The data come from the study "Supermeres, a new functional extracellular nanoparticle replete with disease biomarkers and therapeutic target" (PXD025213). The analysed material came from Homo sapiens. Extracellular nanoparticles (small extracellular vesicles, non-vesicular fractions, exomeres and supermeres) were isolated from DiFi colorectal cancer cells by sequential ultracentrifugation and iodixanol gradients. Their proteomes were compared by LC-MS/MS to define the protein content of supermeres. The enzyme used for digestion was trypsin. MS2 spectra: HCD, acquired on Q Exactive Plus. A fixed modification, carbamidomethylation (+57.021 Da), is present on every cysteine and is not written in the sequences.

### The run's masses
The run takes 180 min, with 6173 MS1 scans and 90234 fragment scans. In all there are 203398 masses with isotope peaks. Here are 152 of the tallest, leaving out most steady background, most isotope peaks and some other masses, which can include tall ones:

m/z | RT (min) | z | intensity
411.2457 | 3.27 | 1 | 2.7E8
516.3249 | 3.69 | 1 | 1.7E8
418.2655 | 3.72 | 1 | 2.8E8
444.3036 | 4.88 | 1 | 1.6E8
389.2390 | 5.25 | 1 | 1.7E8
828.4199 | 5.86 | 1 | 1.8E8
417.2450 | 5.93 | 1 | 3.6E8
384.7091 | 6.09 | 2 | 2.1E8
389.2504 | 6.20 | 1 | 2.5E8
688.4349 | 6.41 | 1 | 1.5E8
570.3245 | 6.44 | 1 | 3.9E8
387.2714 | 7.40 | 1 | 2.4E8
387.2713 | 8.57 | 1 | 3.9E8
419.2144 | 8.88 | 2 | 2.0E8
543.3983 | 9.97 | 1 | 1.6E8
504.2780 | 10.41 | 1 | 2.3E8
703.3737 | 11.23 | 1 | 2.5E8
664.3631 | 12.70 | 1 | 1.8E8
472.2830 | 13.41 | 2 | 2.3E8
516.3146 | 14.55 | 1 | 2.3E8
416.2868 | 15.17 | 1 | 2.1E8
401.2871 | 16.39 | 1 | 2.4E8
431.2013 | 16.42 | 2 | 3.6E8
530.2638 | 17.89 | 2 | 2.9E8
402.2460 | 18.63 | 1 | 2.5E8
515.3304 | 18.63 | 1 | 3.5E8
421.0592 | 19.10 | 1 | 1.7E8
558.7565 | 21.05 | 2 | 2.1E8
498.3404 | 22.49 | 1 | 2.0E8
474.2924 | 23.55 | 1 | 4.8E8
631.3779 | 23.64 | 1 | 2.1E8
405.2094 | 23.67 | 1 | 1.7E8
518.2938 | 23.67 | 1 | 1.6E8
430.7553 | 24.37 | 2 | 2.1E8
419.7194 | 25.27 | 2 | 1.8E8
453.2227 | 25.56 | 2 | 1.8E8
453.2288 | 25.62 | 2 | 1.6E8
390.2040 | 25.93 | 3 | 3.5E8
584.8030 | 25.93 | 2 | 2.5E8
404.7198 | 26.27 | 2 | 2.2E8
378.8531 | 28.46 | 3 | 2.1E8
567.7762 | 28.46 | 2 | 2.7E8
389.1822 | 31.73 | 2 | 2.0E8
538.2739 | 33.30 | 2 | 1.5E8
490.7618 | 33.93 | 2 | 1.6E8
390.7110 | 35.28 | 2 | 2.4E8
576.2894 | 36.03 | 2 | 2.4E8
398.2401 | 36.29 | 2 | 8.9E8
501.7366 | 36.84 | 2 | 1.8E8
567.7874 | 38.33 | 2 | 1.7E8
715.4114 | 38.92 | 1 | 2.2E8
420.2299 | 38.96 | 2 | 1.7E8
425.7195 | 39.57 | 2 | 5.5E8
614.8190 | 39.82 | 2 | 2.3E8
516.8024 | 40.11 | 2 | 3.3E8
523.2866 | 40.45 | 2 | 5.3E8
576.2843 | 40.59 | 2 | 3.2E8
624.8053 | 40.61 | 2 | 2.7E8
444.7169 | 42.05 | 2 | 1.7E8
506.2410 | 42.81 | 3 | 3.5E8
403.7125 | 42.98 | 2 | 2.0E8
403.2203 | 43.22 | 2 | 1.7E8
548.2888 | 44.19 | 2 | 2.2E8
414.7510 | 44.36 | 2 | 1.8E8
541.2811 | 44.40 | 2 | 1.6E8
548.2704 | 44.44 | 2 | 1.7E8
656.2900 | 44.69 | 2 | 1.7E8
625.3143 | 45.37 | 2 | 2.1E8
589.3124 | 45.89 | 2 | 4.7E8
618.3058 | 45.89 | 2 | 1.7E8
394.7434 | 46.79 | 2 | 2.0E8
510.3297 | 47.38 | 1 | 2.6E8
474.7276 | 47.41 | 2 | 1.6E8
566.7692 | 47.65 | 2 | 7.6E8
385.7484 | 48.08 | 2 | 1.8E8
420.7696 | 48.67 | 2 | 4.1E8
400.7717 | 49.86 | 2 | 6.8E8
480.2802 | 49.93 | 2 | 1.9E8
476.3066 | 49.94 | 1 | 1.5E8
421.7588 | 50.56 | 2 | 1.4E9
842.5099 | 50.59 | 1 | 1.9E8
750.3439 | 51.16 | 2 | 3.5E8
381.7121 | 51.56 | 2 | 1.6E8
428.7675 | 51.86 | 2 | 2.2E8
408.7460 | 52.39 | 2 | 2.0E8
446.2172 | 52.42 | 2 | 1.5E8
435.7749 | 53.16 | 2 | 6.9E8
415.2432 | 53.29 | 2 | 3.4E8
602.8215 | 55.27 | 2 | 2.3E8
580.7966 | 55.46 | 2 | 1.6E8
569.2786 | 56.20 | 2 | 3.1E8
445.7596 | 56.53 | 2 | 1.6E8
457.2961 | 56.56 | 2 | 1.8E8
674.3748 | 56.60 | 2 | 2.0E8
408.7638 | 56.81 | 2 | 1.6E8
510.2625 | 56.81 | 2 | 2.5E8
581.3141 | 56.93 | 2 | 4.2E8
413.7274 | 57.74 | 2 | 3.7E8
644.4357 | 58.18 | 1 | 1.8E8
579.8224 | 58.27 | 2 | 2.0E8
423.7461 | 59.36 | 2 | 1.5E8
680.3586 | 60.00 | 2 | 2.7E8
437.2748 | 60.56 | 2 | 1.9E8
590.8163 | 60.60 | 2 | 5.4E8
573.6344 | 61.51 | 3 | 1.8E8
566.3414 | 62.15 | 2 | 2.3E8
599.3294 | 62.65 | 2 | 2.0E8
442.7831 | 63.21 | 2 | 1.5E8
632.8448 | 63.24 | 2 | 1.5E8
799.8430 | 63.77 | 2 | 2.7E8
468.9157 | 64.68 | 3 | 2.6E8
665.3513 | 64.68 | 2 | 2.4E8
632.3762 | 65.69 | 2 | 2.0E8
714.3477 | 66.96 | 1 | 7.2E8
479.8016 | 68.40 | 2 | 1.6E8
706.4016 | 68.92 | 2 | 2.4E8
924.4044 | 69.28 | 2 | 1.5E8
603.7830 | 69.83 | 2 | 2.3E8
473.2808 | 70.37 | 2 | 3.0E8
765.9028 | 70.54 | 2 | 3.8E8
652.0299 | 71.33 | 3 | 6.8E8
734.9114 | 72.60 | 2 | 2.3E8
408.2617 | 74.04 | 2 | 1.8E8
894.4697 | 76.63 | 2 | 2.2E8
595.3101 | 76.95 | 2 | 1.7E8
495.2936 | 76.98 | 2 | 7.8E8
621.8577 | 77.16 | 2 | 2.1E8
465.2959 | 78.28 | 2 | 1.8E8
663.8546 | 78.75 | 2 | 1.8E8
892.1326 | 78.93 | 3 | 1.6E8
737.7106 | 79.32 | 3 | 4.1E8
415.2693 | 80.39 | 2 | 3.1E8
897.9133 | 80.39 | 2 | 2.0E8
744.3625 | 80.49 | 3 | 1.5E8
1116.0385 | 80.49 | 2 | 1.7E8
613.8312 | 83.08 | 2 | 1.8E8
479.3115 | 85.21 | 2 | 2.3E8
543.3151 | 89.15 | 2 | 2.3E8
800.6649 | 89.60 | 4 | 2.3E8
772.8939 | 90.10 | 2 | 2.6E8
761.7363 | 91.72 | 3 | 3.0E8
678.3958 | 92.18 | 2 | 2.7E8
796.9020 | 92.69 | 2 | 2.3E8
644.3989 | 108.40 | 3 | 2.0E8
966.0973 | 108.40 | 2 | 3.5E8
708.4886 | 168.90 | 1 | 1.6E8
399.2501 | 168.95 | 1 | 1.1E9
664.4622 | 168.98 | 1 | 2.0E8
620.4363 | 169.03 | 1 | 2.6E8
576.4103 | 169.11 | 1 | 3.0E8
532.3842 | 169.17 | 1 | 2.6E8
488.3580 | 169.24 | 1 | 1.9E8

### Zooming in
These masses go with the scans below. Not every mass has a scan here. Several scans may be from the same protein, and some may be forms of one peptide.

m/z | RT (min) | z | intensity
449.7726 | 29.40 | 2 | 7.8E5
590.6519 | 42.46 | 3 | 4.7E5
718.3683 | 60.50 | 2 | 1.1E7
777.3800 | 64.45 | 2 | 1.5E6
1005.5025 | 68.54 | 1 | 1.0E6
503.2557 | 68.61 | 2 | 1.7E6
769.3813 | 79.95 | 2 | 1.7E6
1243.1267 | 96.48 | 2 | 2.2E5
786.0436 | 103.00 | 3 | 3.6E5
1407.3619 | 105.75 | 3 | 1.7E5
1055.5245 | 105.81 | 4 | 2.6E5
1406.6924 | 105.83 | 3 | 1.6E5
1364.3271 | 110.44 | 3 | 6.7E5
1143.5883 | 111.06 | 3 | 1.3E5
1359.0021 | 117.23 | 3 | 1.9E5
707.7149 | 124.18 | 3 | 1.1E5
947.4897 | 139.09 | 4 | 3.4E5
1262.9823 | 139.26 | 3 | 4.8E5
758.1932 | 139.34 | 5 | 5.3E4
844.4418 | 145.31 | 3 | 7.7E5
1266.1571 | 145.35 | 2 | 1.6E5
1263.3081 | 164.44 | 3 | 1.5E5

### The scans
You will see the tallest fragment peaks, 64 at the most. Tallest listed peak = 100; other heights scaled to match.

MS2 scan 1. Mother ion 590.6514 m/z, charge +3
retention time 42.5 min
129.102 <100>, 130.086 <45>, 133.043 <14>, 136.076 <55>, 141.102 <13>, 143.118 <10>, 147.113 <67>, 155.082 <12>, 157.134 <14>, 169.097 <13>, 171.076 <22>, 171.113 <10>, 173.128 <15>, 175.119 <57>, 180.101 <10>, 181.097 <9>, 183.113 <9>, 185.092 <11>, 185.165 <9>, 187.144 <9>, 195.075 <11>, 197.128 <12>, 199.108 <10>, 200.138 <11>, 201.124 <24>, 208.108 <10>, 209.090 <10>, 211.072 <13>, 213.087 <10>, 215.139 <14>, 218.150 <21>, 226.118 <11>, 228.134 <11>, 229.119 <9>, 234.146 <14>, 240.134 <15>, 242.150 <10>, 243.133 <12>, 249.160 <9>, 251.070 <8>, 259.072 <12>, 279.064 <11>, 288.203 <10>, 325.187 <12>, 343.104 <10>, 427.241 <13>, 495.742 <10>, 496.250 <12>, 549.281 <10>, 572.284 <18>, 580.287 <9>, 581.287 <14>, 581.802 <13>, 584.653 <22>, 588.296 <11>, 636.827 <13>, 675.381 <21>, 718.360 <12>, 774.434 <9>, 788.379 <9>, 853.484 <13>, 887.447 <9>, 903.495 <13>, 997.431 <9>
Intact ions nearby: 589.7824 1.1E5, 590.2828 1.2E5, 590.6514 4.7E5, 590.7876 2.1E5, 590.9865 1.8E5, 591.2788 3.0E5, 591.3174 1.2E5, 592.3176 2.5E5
Fragment assignments: 129.102 y1-H2O, 130.086 y1-NH3, 133.043 C(cam) immonium, 136.076 Y immonium, 147.113 y1, 200.138 y2-H2O, 201.124 y2-NH3, 208.108 b2-H2O, 209.090 b2-NH3, 218.150 y2, 226.118 b2, 496.250 y8^2+, 580.287 b10-H2O^2+, 588.296 y10^2+, 636.827 b11-H2O^2+, 675.381 b6-NH3, 718.360 b12-H2O^2+
Peptide candidates:
* QPLQKPSHCTIYVAK - good

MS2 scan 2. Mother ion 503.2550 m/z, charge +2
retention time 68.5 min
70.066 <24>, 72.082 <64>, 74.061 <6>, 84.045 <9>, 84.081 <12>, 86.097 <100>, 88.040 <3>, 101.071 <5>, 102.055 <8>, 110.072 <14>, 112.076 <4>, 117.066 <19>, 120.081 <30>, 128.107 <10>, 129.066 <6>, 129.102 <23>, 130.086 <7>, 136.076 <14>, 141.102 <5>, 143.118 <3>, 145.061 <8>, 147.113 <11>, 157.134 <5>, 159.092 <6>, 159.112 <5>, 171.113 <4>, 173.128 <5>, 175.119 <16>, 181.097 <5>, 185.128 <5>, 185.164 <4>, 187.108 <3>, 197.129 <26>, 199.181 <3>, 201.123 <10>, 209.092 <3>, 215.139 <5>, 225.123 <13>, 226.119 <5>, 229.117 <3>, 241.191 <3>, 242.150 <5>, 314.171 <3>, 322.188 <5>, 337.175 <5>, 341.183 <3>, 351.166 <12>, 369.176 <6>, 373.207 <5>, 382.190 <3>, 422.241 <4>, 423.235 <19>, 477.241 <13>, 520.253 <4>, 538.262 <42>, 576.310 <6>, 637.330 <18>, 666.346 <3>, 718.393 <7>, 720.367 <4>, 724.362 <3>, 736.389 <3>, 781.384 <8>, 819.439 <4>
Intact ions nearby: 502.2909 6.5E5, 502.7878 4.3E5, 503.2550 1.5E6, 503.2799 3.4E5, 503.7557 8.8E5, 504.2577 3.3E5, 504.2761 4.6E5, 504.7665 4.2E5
Fragment assignments: 72.082 V immonium, 74.061 T immonium, 84.045 a1, 86.097 L/I immonium, 88.040 D immonium, 101.071 Q immonium, 117.066 GS-CO internal, 120.081 F immonium, 143.118 IG-CO internal, 145.061 GS internal, 159.112 SV-CO internal, 171.113 IG internal, 175.119 y1, 187.108 SV internal, 197.129 a2, 225.123 b2, 322.188 y2, 341.183 a4, 351.166 b4-H2O, 369.176 b4, 382.190 y7-H2O^2+, 423.235 y3, 520.253 y4-H2O, 538.262 y4, 637.330 y5, 724.362 y6, 781.384 y7
Peptide candidates:
* [-17.0265]-QIGSVDTFR - firm

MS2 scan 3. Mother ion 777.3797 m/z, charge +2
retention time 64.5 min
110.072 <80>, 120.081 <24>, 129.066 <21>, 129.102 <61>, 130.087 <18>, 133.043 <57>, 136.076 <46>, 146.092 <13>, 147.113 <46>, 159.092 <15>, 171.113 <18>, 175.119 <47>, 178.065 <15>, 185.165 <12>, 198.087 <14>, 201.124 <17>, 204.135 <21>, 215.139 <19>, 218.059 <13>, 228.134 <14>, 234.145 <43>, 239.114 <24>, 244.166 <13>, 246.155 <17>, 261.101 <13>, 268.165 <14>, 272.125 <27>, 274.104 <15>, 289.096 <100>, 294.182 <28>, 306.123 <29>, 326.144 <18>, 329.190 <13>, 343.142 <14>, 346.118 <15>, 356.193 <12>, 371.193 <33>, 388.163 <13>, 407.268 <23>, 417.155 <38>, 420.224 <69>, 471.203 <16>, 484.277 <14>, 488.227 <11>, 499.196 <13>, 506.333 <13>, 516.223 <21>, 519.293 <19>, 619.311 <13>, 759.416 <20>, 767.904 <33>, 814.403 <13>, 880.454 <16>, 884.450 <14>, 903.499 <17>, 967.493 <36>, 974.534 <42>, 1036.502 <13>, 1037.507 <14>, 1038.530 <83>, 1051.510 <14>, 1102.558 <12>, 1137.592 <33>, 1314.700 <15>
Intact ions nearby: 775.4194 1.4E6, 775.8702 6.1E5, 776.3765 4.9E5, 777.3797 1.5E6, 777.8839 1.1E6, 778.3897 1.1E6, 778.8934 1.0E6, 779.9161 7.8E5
Fragment assignments: 129.066 b2, 129.102 y1-H2O, 130.087 y1-NH3, 133.043 C(cam) immonium, 147.113 y1, 159.092 W immonium, 234.145 y2, 261.101 a3, 289.096 b3, 346.118 GCQ internal, 388.163 CQV internal, 417.155 b4, 420.224 y3, 488.227 a5, 499.196 b5-NH3, 516.223 b5, 519.293 y4, 880.454 y7, 903.499 y8-CH4SO, 967.493 y8, 974.534 y9-CH4SO, 1038.530 y9, 1137.592 y10
Peptide candidates:
* AGCQVASTM[+15.9949]LVWSK - firm

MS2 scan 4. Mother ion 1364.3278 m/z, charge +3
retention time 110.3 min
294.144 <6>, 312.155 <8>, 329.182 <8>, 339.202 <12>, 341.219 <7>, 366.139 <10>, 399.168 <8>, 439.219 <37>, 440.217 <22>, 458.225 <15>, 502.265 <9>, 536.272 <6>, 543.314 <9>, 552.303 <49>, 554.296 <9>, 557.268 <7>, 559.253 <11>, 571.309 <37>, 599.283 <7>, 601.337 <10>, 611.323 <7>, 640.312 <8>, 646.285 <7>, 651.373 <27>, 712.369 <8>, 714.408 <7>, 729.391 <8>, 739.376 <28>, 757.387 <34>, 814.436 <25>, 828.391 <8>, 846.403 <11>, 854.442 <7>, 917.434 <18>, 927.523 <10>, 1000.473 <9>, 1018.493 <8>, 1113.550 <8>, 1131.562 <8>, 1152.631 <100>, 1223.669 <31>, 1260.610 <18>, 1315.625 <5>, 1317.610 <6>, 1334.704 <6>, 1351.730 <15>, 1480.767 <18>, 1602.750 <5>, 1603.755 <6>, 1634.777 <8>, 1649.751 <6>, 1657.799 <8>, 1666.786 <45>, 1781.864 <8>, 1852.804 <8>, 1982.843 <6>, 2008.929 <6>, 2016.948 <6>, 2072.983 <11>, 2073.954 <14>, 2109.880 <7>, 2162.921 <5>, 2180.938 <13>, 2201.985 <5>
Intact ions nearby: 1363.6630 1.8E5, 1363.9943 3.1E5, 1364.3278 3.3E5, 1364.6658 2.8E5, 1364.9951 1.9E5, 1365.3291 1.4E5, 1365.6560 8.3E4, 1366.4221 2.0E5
Fragment assignments: 312.155 b3-H2O, 329.182 TVQ internal, 339.202 PQL internal, 341.219 VQL internal, 439.219 y3, 440.217 b4-H2O, 458.225 b4, 502.265 PQLY internal, 543.314 a5, 552.303 y4, 559.253 PGPSGY internal, 571.309 b5, 601.337 PQLYV internal, 651.373 y5, 729.391 a6, 739.376 b6-H2O, 757.387 b6, 814.436 y6, 854.442 b7, 927.523 y7, 1152.631 y9, 1223.669 y10, 1315.625 b12, 1334.704 y11-NH3, 1351.730 y11, 1480.767 y12, 1634.777 y31-CH4SO^2+, 1666.786 y31^2+, 1781.864 y15, 2201.985 y19
Peptide candidates:
* ETVQLWPGPSGYSSLATLEGSM[+15.9949]DGEEQAPQLYVLYEK as its M+2 isotope - firm

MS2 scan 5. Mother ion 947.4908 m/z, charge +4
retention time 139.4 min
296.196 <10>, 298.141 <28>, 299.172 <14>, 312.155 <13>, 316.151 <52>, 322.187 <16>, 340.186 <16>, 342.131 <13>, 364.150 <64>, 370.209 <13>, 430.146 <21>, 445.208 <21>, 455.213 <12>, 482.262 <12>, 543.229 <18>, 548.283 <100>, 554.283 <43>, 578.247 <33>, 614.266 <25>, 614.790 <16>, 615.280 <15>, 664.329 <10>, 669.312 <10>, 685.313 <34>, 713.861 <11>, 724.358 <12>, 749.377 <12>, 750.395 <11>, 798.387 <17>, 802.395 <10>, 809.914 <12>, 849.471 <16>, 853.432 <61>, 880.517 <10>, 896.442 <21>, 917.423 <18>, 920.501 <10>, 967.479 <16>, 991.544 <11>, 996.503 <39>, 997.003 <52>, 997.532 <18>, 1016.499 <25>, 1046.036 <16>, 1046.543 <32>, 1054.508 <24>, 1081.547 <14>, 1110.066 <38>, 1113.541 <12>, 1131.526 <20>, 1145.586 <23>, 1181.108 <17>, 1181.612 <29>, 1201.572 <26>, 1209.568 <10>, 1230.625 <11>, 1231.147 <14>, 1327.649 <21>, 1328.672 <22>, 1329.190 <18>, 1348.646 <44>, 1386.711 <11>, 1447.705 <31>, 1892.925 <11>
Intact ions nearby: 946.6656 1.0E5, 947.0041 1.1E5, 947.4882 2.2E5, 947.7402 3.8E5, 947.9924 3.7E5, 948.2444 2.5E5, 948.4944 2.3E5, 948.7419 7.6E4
Fragment assignments: 296.196 PVV internal, 298.141 b3-H2O, 299.172 VAAG internal, 312.155 VDP internal, 316.151 b3, 322.187 y2, 340.186 PEL internal, 342.131 DPE internal, 364.150 TFD internal, 445.208 b4-H2O, 455.213 DPEL internal, 548.283 y4, 554.283 PELVD internal, 578.247 b5, 724.358 y12^2+, 853.432 y7, 896.442 y16^2+, 917.423 b8, 967.479 y8, 996.503 y18^2+, 997.003 y18^2+ isotope, 1016.499 b9, 1046.036 y19^2+, 1046.543 y19^2+ isotope, 1054.508 y9, 1081.547 y20^2+, 1110.066 y21^2+, 1131.526 b10, 1145.586 y22^2+, 1181.108 y23^2+, 1181.612 y23^2+ isotope, 1201.572 y10, 1230.625 y24^2+, 1327.649 b12, 1348.646 y11, 1447.705 y12, 1892.925 y17
Peptide candidates:
* DVTFDPELVDPVVAAGAVVTSSGIVFFSNPAHPEFR - firm

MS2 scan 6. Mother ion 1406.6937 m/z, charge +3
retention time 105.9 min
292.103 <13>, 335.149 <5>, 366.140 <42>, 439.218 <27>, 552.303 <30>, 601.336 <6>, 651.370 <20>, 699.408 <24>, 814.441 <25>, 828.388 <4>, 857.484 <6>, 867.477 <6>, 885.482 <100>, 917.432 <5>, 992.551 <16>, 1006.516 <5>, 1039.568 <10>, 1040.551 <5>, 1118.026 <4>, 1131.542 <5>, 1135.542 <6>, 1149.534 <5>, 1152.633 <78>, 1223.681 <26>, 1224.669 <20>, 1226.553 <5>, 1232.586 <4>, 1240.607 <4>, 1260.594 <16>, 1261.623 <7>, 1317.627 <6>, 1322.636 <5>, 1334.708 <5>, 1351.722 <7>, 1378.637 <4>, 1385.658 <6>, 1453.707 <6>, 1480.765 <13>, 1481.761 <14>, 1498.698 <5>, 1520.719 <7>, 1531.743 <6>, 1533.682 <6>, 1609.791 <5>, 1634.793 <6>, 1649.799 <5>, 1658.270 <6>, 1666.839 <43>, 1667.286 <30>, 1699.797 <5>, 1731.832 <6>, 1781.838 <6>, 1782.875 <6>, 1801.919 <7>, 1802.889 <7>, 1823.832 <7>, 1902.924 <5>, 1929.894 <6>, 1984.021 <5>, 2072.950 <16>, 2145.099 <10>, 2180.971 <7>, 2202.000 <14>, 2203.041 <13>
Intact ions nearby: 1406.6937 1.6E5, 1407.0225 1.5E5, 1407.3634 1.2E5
Fragment assignments: 439.218 y3, 552.303 y4, 601.336 PQLYV internal, 651.370 y5, 699.408 b6, 814.441 y6, 857.484 a7, 867.477 b7-H2O, 885.482 b7, 1039.568 b9, 1149.534 y20-NH3^2+, 1152.633 y9, 1223.681 y10, 1334.708 y11-NH3, 1351.722 y11, 1378.637 y25-H2O^2+, 1480.765 y12, 1481.761 y12 isotope, 1609.791 y13, 1649.799 y14-NH3, 1658.270 y31-NH3^2+, 1666.839 y14, 1781.838 y15, 1801.919 b17, 1902.924 b18, 1929.894 y35^2+, 2072.950 y18, 2145.099 b20, 2202.000 y19
Peptide candidates:
* KETVQLWPGPSGYSSLATLEGSM[+15.9949]DGEEQAPQLYVLYEK as its M+1 isotope - firm

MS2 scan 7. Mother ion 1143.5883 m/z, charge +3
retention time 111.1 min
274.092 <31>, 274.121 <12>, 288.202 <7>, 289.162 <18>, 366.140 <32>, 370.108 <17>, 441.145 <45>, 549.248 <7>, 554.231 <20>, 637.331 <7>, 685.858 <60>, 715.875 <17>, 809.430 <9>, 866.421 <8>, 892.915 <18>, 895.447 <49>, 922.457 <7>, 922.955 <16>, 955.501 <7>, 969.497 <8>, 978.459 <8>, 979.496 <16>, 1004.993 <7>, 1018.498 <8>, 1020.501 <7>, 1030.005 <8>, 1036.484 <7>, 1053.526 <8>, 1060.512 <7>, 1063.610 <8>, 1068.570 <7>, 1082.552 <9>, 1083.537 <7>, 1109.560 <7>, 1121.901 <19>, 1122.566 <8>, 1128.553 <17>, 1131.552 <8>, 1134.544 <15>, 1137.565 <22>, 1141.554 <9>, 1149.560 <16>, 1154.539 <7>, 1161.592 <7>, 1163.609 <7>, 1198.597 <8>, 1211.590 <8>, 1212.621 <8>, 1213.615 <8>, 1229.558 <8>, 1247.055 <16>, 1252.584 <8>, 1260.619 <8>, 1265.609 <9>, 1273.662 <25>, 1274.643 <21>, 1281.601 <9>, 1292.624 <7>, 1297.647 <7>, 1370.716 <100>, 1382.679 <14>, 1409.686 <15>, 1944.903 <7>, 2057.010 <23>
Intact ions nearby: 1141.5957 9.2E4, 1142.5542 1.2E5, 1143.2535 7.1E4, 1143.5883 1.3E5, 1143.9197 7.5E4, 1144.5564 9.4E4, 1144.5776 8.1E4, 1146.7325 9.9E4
Fragment assignments: 274.121 b2, 289.162 y2, 549.248 b4, 637.331 y11^2+, 685.858 y12^2+, 978.459 y8, 1020.501 b18-NH3^2+, 1060.512 y9-NH3, 1211.590 y22^2+, 1273.662 y11, 1370.716 y12, 2057.010 b18
Peptide candidates:
* LCFQVFLPDEHGNLTTALPPVVSNPIYDNR as its M+2 isotope - tentative
* LCFQVFLPDEHGN[+0.9840]LTTALPPVVSNPIYDNR as its M+1 isotope - speculative

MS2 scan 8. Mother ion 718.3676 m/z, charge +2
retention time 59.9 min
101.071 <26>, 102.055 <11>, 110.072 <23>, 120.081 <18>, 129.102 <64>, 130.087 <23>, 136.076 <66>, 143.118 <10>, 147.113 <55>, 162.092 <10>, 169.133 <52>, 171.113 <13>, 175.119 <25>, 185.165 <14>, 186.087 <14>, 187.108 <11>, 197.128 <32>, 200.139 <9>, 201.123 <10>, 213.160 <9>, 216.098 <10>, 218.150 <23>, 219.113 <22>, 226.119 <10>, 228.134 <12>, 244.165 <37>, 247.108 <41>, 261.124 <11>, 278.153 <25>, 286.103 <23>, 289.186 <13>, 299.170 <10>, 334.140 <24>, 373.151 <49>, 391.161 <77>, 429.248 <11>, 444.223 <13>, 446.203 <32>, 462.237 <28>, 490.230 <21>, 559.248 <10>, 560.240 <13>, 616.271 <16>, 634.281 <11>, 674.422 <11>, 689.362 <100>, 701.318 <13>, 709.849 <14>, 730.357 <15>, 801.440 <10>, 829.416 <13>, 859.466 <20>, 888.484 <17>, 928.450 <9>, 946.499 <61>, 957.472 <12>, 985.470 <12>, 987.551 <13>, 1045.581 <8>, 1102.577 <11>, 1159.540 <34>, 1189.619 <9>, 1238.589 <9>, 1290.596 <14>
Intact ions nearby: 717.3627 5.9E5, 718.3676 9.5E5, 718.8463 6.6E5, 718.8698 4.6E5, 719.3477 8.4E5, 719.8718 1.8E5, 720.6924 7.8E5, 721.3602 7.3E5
Fragment assignments: 101.071 Q immonium, 129.102 y1-H2O, 130.087 y1-NH3, 136.076 Y immonium, 143.118 GI-CO internal, 147.113 y1, 162.092 a1, 171.113 GI internal, 186.087 GQ internal, 187.108 VS internal, 219.113 a2, 226.119 QP internal, 244.165 y2, 247.108 b2, 261.124 PY internal, 334.140 b3, 373.151 b4-H2O, 391.161 b4, 429.248 y4, 446.203 PYGQ internal, 462.237 a5, 490.230 b5, 559.248 b6-H2O, 616.271 b7-H2O, 634.281 b7, 689.362 y6, 709.849 precursor-NH3^2+, 859.466 y8, 946.499 y9, 1189.619 y12
Peptide candidates:
* [+26.0157]-YGSGVSGIPYGQPK - good

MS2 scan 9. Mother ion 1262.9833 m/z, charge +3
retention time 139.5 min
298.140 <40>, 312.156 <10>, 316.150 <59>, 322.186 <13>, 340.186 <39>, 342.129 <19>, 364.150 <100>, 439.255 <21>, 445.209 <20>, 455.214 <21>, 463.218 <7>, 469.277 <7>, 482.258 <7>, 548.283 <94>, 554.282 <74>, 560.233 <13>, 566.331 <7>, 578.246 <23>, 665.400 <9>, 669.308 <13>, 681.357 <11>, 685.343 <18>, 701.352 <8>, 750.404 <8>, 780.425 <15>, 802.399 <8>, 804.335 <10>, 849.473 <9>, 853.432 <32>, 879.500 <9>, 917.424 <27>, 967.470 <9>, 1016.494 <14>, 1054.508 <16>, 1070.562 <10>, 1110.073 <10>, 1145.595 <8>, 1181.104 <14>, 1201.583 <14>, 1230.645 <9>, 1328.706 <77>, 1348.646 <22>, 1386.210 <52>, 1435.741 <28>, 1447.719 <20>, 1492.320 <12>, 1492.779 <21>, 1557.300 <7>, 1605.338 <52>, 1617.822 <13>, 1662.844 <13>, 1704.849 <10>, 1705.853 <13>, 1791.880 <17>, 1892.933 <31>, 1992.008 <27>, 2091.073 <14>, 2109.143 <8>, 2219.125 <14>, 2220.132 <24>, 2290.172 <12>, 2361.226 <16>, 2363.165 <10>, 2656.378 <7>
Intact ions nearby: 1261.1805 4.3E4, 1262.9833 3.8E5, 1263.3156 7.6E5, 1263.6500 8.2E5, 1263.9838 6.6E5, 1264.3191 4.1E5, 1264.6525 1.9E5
The same neutral mass as scan 5, at another charge and at about the same time. The peaks in common include that scan's y10, y11, y12, y17, y21^2+, y22^2+, y23^2+ and y24^2+.
Fragment assignments: 298.140 b3-H2O, 312.156 VDP internal, 316.150 b3, 322.186 y2, 340.186 PEL internal, 342.129 DPE internal, 364.150 TFD internal, 439.255 PELV internal, 445.209 b4-H2O, 455.214 DPEL internal, 463.218 b4, 548.283 y4, 554.282 PELVD internal, 560.233 b5-H2O, 578.246 b5, 685.343 y5, 804.335 b7, 853.432 y7, 917.424 b8, 967.470 y8, 1016.494 b9, 1054.508 y9, 1110.073 y21^2+, 1145.595 y22^2+, 1181.104 y23^2+, 1201.583 y10, 1230.645 y24^2+, 1328.706 y26^2+, 1348.646 y11, 1386.210 y27^2+, 1435.741 y28^2+, 1447.719 y12, 1605.338 y31^2+, 1617.822 y14, 1662.844 y32^2+, 1704.849 y15, 1705.853 y15 isotope, 1791.880 y16, 1892.933 y17, 1992.008 y18, 2091.073 y19, 2219.125 y21, 2220.132 y21 isotope, 2290.172 y22, 2361.226 y23, 2656.378 y26
Peptide candidates:
* DVTFDPELVDPVVAAGAVVTSSGIVFFSNPAHPEFR - firm

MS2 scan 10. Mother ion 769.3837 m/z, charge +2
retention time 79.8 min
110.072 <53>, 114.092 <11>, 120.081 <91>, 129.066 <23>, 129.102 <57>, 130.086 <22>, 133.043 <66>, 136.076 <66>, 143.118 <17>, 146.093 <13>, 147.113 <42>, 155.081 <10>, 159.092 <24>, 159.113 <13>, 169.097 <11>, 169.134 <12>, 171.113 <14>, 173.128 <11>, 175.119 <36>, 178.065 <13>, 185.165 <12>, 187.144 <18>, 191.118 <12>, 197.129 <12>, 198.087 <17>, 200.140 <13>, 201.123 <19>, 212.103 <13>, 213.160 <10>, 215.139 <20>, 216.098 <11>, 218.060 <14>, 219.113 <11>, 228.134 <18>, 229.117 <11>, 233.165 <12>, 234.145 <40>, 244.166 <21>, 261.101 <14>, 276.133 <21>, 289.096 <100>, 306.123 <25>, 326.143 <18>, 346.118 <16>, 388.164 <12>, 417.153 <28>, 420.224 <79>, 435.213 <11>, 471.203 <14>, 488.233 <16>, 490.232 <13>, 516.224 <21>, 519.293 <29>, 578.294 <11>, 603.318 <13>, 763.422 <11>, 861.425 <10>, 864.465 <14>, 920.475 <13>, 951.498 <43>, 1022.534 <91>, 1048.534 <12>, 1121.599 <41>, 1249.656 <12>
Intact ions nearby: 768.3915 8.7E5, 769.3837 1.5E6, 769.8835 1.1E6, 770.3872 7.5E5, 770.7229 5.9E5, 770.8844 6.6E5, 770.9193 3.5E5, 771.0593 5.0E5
Compared with scan 3, this peptide measures about 15.99 Da lighter. Recurring here: that scan's b2, b3, b4, b5, y1, y2, y3 and y4. Moved by the same mass: scan 3's y7 to 864.465, y8 to 951.498, y9 to 1022.534, y10 to 1121.599.
Fragment assignments: 129.066 b2, 129.102 y1-H2O, 130.086 y1-NH3, 133.043 C(cam) immonium, 143.118 VA-CO internal, 147.113 y1, 159.092 W immonium, 171.113 VA internal, 185.165 LV-CO internal, 200.140 QV-CO internal, 213.160 LV internal, 218.060 GC internal, 228.134 QV internal, 234.145 y2, 261.101 a3, 289.096 b3, 346.118 GCQ internal, 388.164 CQV internal, 417.153 b4, 420.224 y3, 516.224 b5, 519.293 y4, 763.422 y6, 864.465 y7, 951.498 y8, 1022.534 y9, 1121.599 y10, 1249.656 y11
Peptide candidates:
* AGCQVASTMLVWSK - firm

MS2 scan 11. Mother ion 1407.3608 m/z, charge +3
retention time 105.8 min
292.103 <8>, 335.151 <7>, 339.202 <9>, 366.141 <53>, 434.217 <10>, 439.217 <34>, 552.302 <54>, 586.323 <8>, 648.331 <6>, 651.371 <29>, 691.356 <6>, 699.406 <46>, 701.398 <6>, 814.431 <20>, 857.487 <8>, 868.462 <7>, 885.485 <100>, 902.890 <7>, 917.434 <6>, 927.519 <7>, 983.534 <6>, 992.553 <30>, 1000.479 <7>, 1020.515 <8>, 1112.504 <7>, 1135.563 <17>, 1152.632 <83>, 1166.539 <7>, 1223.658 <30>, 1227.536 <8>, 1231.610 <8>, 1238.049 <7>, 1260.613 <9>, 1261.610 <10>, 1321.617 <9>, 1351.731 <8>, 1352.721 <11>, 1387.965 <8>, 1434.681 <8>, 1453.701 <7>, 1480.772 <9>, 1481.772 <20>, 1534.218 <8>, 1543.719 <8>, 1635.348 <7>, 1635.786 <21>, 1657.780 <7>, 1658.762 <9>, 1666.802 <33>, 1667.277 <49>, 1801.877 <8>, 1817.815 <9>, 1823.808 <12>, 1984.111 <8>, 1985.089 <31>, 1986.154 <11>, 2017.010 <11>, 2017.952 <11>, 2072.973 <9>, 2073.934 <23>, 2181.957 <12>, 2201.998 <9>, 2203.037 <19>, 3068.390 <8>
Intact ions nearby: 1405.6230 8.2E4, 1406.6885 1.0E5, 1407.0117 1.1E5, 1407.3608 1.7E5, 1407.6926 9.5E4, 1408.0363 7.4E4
Fragment assignments: 339.202 PQL internal, 439.217 y3, 552.302 y4, 586.323 b5, 651.371 y5, 699.406 b6, 814.431 y6, 857.487 a7, 868.462 b7-NH3, 885.485 b7, 927.519 y7, 1152.632 y9, 1223.658 b11, 1351.731 y11, 1480.772 y12, 1481.772 y12 isotope, 1657.780 y31-H2O^2+, 2072.973 y18, 2201.998 y19
Peptide candidates:
* KETVQLWPGPSGYSSLATLEGSM[+15.9949]DGEEQAPQLYVLYEK as its M+3 isotope - good
* KETVQLWPGPSGYSSLATLEGSM[+15.9949]DGEEQ[+0.9840]APQLYVLYEK as its M+2 isotope - speculative

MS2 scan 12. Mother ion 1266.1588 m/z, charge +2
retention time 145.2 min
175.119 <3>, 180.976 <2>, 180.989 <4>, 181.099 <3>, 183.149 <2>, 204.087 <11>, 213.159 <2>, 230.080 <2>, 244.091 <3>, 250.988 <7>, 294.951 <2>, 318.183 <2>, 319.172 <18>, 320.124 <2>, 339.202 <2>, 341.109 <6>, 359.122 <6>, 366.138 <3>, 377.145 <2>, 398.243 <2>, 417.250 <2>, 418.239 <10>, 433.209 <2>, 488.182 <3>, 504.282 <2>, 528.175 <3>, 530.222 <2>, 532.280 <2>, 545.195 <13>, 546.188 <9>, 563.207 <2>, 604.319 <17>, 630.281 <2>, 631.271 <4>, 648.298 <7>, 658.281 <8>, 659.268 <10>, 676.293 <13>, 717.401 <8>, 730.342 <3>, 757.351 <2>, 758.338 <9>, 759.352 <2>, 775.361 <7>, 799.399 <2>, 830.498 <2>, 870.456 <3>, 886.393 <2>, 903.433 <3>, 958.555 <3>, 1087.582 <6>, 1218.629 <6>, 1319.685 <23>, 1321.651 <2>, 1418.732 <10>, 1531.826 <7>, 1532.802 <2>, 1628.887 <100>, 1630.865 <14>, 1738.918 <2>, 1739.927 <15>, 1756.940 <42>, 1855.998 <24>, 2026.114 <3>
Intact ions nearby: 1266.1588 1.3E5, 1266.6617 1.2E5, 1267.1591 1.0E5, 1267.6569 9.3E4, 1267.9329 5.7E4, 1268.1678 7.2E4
Fragment assignments: 175.119 y1, 213.159 LV internal, 244.091 b2, 318.183 FGL internal, 319.172 y3, 320.124 DFG internal, 339.202 QPL internal, 341.109 b3-H2O, 359.122 b3, 377.145 NDF internal, 417.250 FGLV internal, 418.239 y4, 433.209 DFGL internal, 488.182 b4-H2O, 545.195 b5-H2O, 546.188 b5-NH3, 563.207 b5, 604.319 y5, 648.298 a6, 658.281 b6-H2O, 659.268 b6-NH3, 676.293 b6, 717.401 y6, 757.351 b7-H2O, 758.338 b7-NH3, 775.361 b7, 830.498 y7, 870.456 y15-NH3^2+, 886.393 b8-NH3, 903.433 b8, 958.555 y8, 1087.582 y9, 1218.629 y10, 1319.685 y11, 1418.732 y12, 1531.826 y13, 1628.887 y14, 1738.918 y15-H2O, 1739.927 y15-NH3, 1756.940 y15, 1855.998 y16, 2026.114 y18
Peptide candidates:
* ENDFGLVQPLVTMEQLLWVSGR - firm

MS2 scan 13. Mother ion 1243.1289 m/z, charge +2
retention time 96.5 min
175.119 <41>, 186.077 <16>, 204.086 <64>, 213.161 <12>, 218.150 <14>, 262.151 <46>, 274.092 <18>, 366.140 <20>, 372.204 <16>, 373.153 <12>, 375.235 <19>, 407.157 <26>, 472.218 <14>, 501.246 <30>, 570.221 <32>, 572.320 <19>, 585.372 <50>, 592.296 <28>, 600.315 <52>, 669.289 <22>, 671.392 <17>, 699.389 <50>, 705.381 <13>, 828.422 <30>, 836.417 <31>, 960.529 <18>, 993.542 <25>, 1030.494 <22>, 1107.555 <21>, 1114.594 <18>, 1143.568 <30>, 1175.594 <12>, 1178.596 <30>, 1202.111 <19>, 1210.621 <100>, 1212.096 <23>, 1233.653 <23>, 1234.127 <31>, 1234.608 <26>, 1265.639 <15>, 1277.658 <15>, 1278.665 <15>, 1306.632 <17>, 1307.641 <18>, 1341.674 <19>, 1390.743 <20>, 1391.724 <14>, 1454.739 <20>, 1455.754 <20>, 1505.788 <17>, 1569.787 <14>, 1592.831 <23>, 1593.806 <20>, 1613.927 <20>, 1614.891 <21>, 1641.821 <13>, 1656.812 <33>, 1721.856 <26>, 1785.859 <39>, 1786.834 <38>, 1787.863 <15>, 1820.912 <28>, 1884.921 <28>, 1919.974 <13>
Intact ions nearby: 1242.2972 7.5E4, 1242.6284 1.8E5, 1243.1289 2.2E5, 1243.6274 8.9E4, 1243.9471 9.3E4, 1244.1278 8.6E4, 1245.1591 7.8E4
Fragment assignments: 175.119 y1, 262.151 y2, 372.204 b3, 373.153 GWE internal, 375.235 y3, 472.218 GWEV internal, 501.246 b4, 572.320 a5, 585.372 y5, 600.315 b5, 671.392 a6, 699.389 b6, 828.422 b7, 960.529 y8, 1030.494 b9, 1107.555 y9, 1114.594 y10-CH4SO, 1143.568 b10, 1178.596 y10, 1210.621 precursor-CH4SO^2+, 1277.658 y11-CH4SO, 1278.665 y11-CH4SO isotope, 1306.632 b11, 1307.641 b11 isotope, 1341.674 y11, 1390.743 y12-CH4SO, 1454.739 y12, 1455.754 y12 isotope, 1569.787 y13, 1656.812 y14, 1721.856 y15-CH4SO, 1785.859 y15, 1820.912 y16-CH4SO, 1884.921 y16
Peptide candidates:
* KGWEVVESDLYAM[+15.9949]NFNPIISR as its M+1 isotope - firm

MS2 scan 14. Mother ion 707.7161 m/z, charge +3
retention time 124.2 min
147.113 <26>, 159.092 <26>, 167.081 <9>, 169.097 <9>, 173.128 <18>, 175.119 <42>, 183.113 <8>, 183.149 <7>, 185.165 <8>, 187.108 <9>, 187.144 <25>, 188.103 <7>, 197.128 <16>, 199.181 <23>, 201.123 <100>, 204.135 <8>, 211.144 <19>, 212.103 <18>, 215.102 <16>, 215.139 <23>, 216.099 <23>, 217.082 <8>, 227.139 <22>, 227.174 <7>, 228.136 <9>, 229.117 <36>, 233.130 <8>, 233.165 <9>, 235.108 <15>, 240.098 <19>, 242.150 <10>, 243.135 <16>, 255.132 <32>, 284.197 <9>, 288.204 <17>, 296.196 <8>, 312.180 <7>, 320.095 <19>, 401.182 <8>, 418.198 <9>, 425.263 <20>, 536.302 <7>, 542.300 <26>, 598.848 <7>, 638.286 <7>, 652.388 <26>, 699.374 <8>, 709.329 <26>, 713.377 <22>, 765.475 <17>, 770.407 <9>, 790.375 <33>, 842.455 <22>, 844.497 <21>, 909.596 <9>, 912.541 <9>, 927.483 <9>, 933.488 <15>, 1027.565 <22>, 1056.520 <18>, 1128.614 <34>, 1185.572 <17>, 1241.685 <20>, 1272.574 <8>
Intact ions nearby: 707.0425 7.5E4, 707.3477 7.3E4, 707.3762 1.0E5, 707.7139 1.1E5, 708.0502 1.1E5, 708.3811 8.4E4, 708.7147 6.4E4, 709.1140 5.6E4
Fragment assignments: 175.119 y1, 188.103 a2, 216.099 b2, 312.180 y2, 425.263 y3, 652.388 y5, 765.475 y6, 912.541 y7, 1027.565 y8, 1128.614 y9, 1241.685 y10
Peptide candidates:
* QSFVGM[+15.9949]LTITDFINILHR - firm

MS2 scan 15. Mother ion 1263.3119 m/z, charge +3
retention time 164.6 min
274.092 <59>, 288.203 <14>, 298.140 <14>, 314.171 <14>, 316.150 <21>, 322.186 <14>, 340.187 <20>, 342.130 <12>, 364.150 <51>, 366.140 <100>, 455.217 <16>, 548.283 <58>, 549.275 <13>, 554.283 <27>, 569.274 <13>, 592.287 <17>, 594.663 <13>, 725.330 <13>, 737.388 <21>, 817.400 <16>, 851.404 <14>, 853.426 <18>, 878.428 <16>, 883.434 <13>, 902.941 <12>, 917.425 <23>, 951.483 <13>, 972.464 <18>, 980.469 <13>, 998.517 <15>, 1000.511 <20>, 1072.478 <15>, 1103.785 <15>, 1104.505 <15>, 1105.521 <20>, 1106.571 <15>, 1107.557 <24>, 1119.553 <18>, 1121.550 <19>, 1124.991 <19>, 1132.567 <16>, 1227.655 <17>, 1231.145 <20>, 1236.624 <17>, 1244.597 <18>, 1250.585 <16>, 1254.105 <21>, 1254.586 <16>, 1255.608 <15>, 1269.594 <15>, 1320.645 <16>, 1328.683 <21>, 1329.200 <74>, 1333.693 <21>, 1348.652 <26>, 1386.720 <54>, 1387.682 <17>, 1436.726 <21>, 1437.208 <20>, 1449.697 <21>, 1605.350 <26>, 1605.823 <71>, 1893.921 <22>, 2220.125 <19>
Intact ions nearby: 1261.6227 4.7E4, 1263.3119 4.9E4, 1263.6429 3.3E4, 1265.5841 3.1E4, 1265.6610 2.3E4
Fragment assignments: -
Peptide candidates: no reliable match

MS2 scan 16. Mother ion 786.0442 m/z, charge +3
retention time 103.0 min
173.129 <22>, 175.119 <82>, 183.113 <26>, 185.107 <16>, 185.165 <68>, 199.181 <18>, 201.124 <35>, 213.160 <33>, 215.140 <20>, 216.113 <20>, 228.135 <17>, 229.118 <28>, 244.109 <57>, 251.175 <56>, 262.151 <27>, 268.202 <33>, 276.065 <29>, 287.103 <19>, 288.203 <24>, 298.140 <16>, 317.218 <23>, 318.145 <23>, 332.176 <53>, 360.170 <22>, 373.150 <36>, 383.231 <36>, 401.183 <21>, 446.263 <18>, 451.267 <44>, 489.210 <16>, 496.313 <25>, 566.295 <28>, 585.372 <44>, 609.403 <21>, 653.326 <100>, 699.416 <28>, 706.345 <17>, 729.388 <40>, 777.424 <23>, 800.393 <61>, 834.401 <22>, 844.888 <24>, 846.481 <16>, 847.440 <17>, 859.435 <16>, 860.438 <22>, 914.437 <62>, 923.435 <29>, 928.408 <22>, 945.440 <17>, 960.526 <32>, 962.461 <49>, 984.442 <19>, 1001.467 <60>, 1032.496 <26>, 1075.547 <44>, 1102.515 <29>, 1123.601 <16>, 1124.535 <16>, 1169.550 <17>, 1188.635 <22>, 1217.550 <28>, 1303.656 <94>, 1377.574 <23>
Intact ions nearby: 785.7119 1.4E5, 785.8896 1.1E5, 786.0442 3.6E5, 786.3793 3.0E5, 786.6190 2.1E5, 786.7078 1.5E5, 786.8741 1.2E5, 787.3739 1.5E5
Fragment assignments: 175.119 y1, 216.113 a2, 244.109 b2, 262.151 y2, 373.150 b3, 585.372 y5, 699.416 y6, 846.481 y7, 960.526 y8
Peptide candidates:
* GWEVVESDLYAM[+15.9949]NFNPIISR - good
Further peaks fit a co-eluting peptide: VLGPYTFSICDTSNFSDYIR (3+), giving 213.160 b2, 288.203 y2, 451.267 y3, 566.295 y4, 653.326 y5, 800.393 y6, 914.437 y7, 1001.467 y8, 1102.515 y9, 1217.550 y10, 1377.574 y11

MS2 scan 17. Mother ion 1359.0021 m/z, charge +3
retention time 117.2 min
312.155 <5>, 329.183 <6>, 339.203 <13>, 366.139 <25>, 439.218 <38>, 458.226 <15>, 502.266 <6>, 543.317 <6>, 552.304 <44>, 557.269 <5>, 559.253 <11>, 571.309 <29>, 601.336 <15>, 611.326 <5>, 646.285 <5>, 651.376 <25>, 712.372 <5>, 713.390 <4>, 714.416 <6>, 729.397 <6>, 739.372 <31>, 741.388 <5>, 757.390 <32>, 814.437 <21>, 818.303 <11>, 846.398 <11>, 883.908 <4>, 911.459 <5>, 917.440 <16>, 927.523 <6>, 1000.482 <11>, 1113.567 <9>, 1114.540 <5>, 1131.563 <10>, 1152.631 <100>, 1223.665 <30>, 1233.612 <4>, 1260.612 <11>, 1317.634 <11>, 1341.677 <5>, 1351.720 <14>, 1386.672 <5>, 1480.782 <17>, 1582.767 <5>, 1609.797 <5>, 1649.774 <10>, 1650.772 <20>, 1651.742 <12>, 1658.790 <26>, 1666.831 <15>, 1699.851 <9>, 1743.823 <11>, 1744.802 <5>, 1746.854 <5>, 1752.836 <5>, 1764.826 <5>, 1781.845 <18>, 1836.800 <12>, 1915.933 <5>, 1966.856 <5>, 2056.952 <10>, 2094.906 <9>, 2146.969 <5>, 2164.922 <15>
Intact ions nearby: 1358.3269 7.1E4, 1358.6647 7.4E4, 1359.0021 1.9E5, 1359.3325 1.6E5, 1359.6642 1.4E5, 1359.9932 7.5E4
Fragment assignments: 312.155 b3-H2O, 329.183 TVQ internal, 339.203 PQL internal, 439.218 y3, 458.226 b4, 502.266 PQLY internal, 543.317 a5, 552.304 y4, 559.253 PGPSGY internal, 571.309 b5, 601.336 PQLYV internal, 651.376 y5, 714.416 PQLYVL internal, 729.397 a6, 739.372 b6-H2O, 757.390 b6, 814.437 y6, 911.459 b8, 927.523 y7, 1000.482 y17^2+, 1152.631 y9, 1223.665 y10, 1351.720 y11, 1480.782 y12, 1609.797 y13, 1658.790 y31^2+, 1666.831 y14, 1764.826 y15-NH3, 1781.845 y15, 2056.952 y18
Peptide candidates:
* ETVQLWPGPSGYSSLATLEGSMDGEEQAPQLYVLYEK as its M+2 isotope - firm

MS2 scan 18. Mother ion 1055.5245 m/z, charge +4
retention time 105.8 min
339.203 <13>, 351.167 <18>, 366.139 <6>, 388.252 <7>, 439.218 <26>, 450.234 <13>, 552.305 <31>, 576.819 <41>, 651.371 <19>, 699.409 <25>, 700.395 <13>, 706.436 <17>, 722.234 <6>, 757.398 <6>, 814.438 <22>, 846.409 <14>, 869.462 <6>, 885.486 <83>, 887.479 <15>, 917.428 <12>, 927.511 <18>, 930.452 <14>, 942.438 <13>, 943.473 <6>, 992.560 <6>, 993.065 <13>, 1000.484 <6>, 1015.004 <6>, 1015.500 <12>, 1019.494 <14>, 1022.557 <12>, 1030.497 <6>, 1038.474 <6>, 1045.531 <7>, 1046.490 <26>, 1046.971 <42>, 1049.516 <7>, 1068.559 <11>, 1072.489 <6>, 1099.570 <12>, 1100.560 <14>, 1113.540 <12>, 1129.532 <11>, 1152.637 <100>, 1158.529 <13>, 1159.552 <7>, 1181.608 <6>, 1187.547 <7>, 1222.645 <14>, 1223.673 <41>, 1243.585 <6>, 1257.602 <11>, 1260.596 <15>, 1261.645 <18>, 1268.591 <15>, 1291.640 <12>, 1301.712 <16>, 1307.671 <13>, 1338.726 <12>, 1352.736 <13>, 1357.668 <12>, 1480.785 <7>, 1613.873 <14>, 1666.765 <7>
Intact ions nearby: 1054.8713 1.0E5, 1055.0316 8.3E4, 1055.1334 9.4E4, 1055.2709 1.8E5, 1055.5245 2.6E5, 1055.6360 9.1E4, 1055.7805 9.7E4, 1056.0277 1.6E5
Fragment assignments: 339.203 PQL internal, 439.218 y3, 552.305 y4, 576.819 y9^2+, 651.371 y5, 699.409 b6, 814.438 y6, 885.486 b7, 927.511 y7, 943.473 b18-NH3^2+, 1152.637 y9, 1223.673 y10, 1291.640 y23-H2O^2+, 1480.785 y12, 1666.765 y31^2+
Peptide candidates:
* KETVQLWPGPSGYSSLATLEGSM[+15.9949]DGEEQAPQLYVLYEK as its M+2 isotope - good

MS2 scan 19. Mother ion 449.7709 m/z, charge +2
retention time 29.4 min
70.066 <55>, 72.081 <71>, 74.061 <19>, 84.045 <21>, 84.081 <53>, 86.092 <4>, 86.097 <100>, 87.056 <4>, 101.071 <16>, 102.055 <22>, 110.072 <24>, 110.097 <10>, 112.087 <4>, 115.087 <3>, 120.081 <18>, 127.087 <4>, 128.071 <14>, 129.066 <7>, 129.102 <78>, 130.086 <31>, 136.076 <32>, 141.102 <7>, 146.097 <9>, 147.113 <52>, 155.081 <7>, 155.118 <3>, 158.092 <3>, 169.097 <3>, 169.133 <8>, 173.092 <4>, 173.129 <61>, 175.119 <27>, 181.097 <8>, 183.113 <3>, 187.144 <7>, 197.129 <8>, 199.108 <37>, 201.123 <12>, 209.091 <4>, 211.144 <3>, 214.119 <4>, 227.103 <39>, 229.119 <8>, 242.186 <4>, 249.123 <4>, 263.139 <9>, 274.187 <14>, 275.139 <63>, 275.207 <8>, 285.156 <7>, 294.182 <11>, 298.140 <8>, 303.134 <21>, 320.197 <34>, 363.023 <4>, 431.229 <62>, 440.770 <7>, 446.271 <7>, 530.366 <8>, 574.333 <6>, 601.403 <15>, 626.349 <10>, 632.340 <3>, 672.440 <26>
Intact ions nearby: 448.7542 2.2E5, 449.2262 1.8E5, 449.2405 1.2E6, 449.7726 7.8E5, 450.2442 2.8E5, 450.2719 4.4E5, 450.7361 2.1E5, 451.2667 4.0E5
Fragment assignments: 84.045 E-H2O immonium, 84.081 K-NH3 immonium, 86.097 L/I immonium, 102.055 E immonium, 128.071 a1, 129.102 y1-H2O, 130.086 y1-NH3, 147.113 y1, 199.108 a2, 209.091 b2-H2O, 214.119 AAA internal, 227.103 b2, 275.207 y2, 285.156 AAAA internal, 298.140 b3, 440.770 precursor-H2O^2+, 530.366 y5, 601.403 y6, 672.440 y7
Peptide candidates:
* [+26.0157]-EAAAAALKK - fair

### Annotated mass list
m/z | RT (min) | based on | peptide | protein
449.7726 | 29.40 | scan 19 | [+26.0157]-EAAAAALKK (uncertain) | NQO1, if the peptide is right
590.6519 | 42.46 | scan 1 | QPLQKPSHCTIYVAK | LARS1
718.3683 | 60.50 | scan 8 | [+26.0157]-YGSGVSGIPYGQPK | NEU1
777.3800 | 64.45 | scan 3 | AGCQVASTM[+15.9949]LVWSK | NEU1
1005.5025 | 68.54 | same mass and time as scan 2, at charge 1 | [-17.0265]-QIGSVDTFR | NEU1
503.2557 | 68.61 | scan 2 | [-17.0265]-QIGSVDTFR | NEU1
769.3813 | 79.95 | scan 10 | AGCQVASTMLVWSK | NEU1
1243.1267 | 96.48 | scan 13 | KGWEVVESDLYAM[+15.9949]NFNPIISR as its M+1 isotope | NQO1
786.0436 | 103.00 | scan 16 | GWEVVESDLYAM[+15.9949]NFNPIISR | NQO1
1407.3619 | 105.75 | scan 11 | KETVQLWPGPSGYSSLATLEGSM[+15.9949]DGEEQAPQLYVLYEK as its M+3 isotope | NEU1
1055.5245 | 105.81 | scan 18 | KETVQLWPGPSGYSSLATLEGSM[+15.9949]DGEEQAPQLYVLYEK as its M+2 isotope | NEU1
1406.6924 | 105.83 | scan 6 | KETVQLWPGPSGYSSLATLEGSM[+15.9949]DGEEQAPQLYVLYEK as its M+1 isotope | NEU1
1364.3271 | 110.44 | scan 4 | ETVQLWPGPSGYSSLATLEGSM[+15.9949]DGEEQAPQLYVLYEK as its M+2 isotope | NEU1
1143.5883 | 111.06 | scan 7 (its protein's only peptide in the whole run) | LCFQVFLPDEHGNLTTALPPVVSNPIYDNR as its M+2 isotope (only a guess) | REL, if the peptide is right (rests on one peptide)
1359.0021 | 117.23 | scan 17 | ETVQLWPGPSGYSSLATLEGSMDGEEQAPQLYVLYEK as its M+2 isotope | NEU1
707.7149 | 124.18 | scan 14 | QSFVGM[+15.9949]LTITDFINILHR | PRKAG1 (or a close relative)
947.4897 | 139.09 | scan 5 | DVTFDPELVDPVVAAGAVVTSSGIVFFSNPAHPEFR | NEU1
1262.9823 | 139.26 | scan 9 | DVTFDPELVDPVVAAGAVVTSSGIVFFSNPAHPEFR | NEU1
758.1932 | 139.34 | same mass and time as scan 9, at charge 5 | DVTFDPELVDPVVAAGAVVTSSGIVFFSNPAHPEFR | NEU1
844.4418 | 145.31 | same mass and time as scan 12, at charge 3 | ENDFGLVQPLVTMEQLLWVSGR | NEU1
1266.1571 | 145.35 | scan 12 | ENDFGLVQPLVTMEQLLWVSGR | NEU1
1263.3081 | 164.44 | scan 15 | unassigned | -

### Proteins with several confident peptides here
- Scans 2, 3, 4, 5, 6, 8, 9, 10, 11, 12, 17 and 18: 7 peptides of Sialidase-1 (NEU1, Q99519). These scans cover residues 48-78, 162-175, 242-255, 306-341 and 358-395 of its 415 residues.
- Scans 13 and 16: 2 peptides of NAD(P)H dehydrogenase [quinone] 1 (NQO1, P15559). These scans cover residues 33-53 of its 274 residues. Scan 19 may belong here too.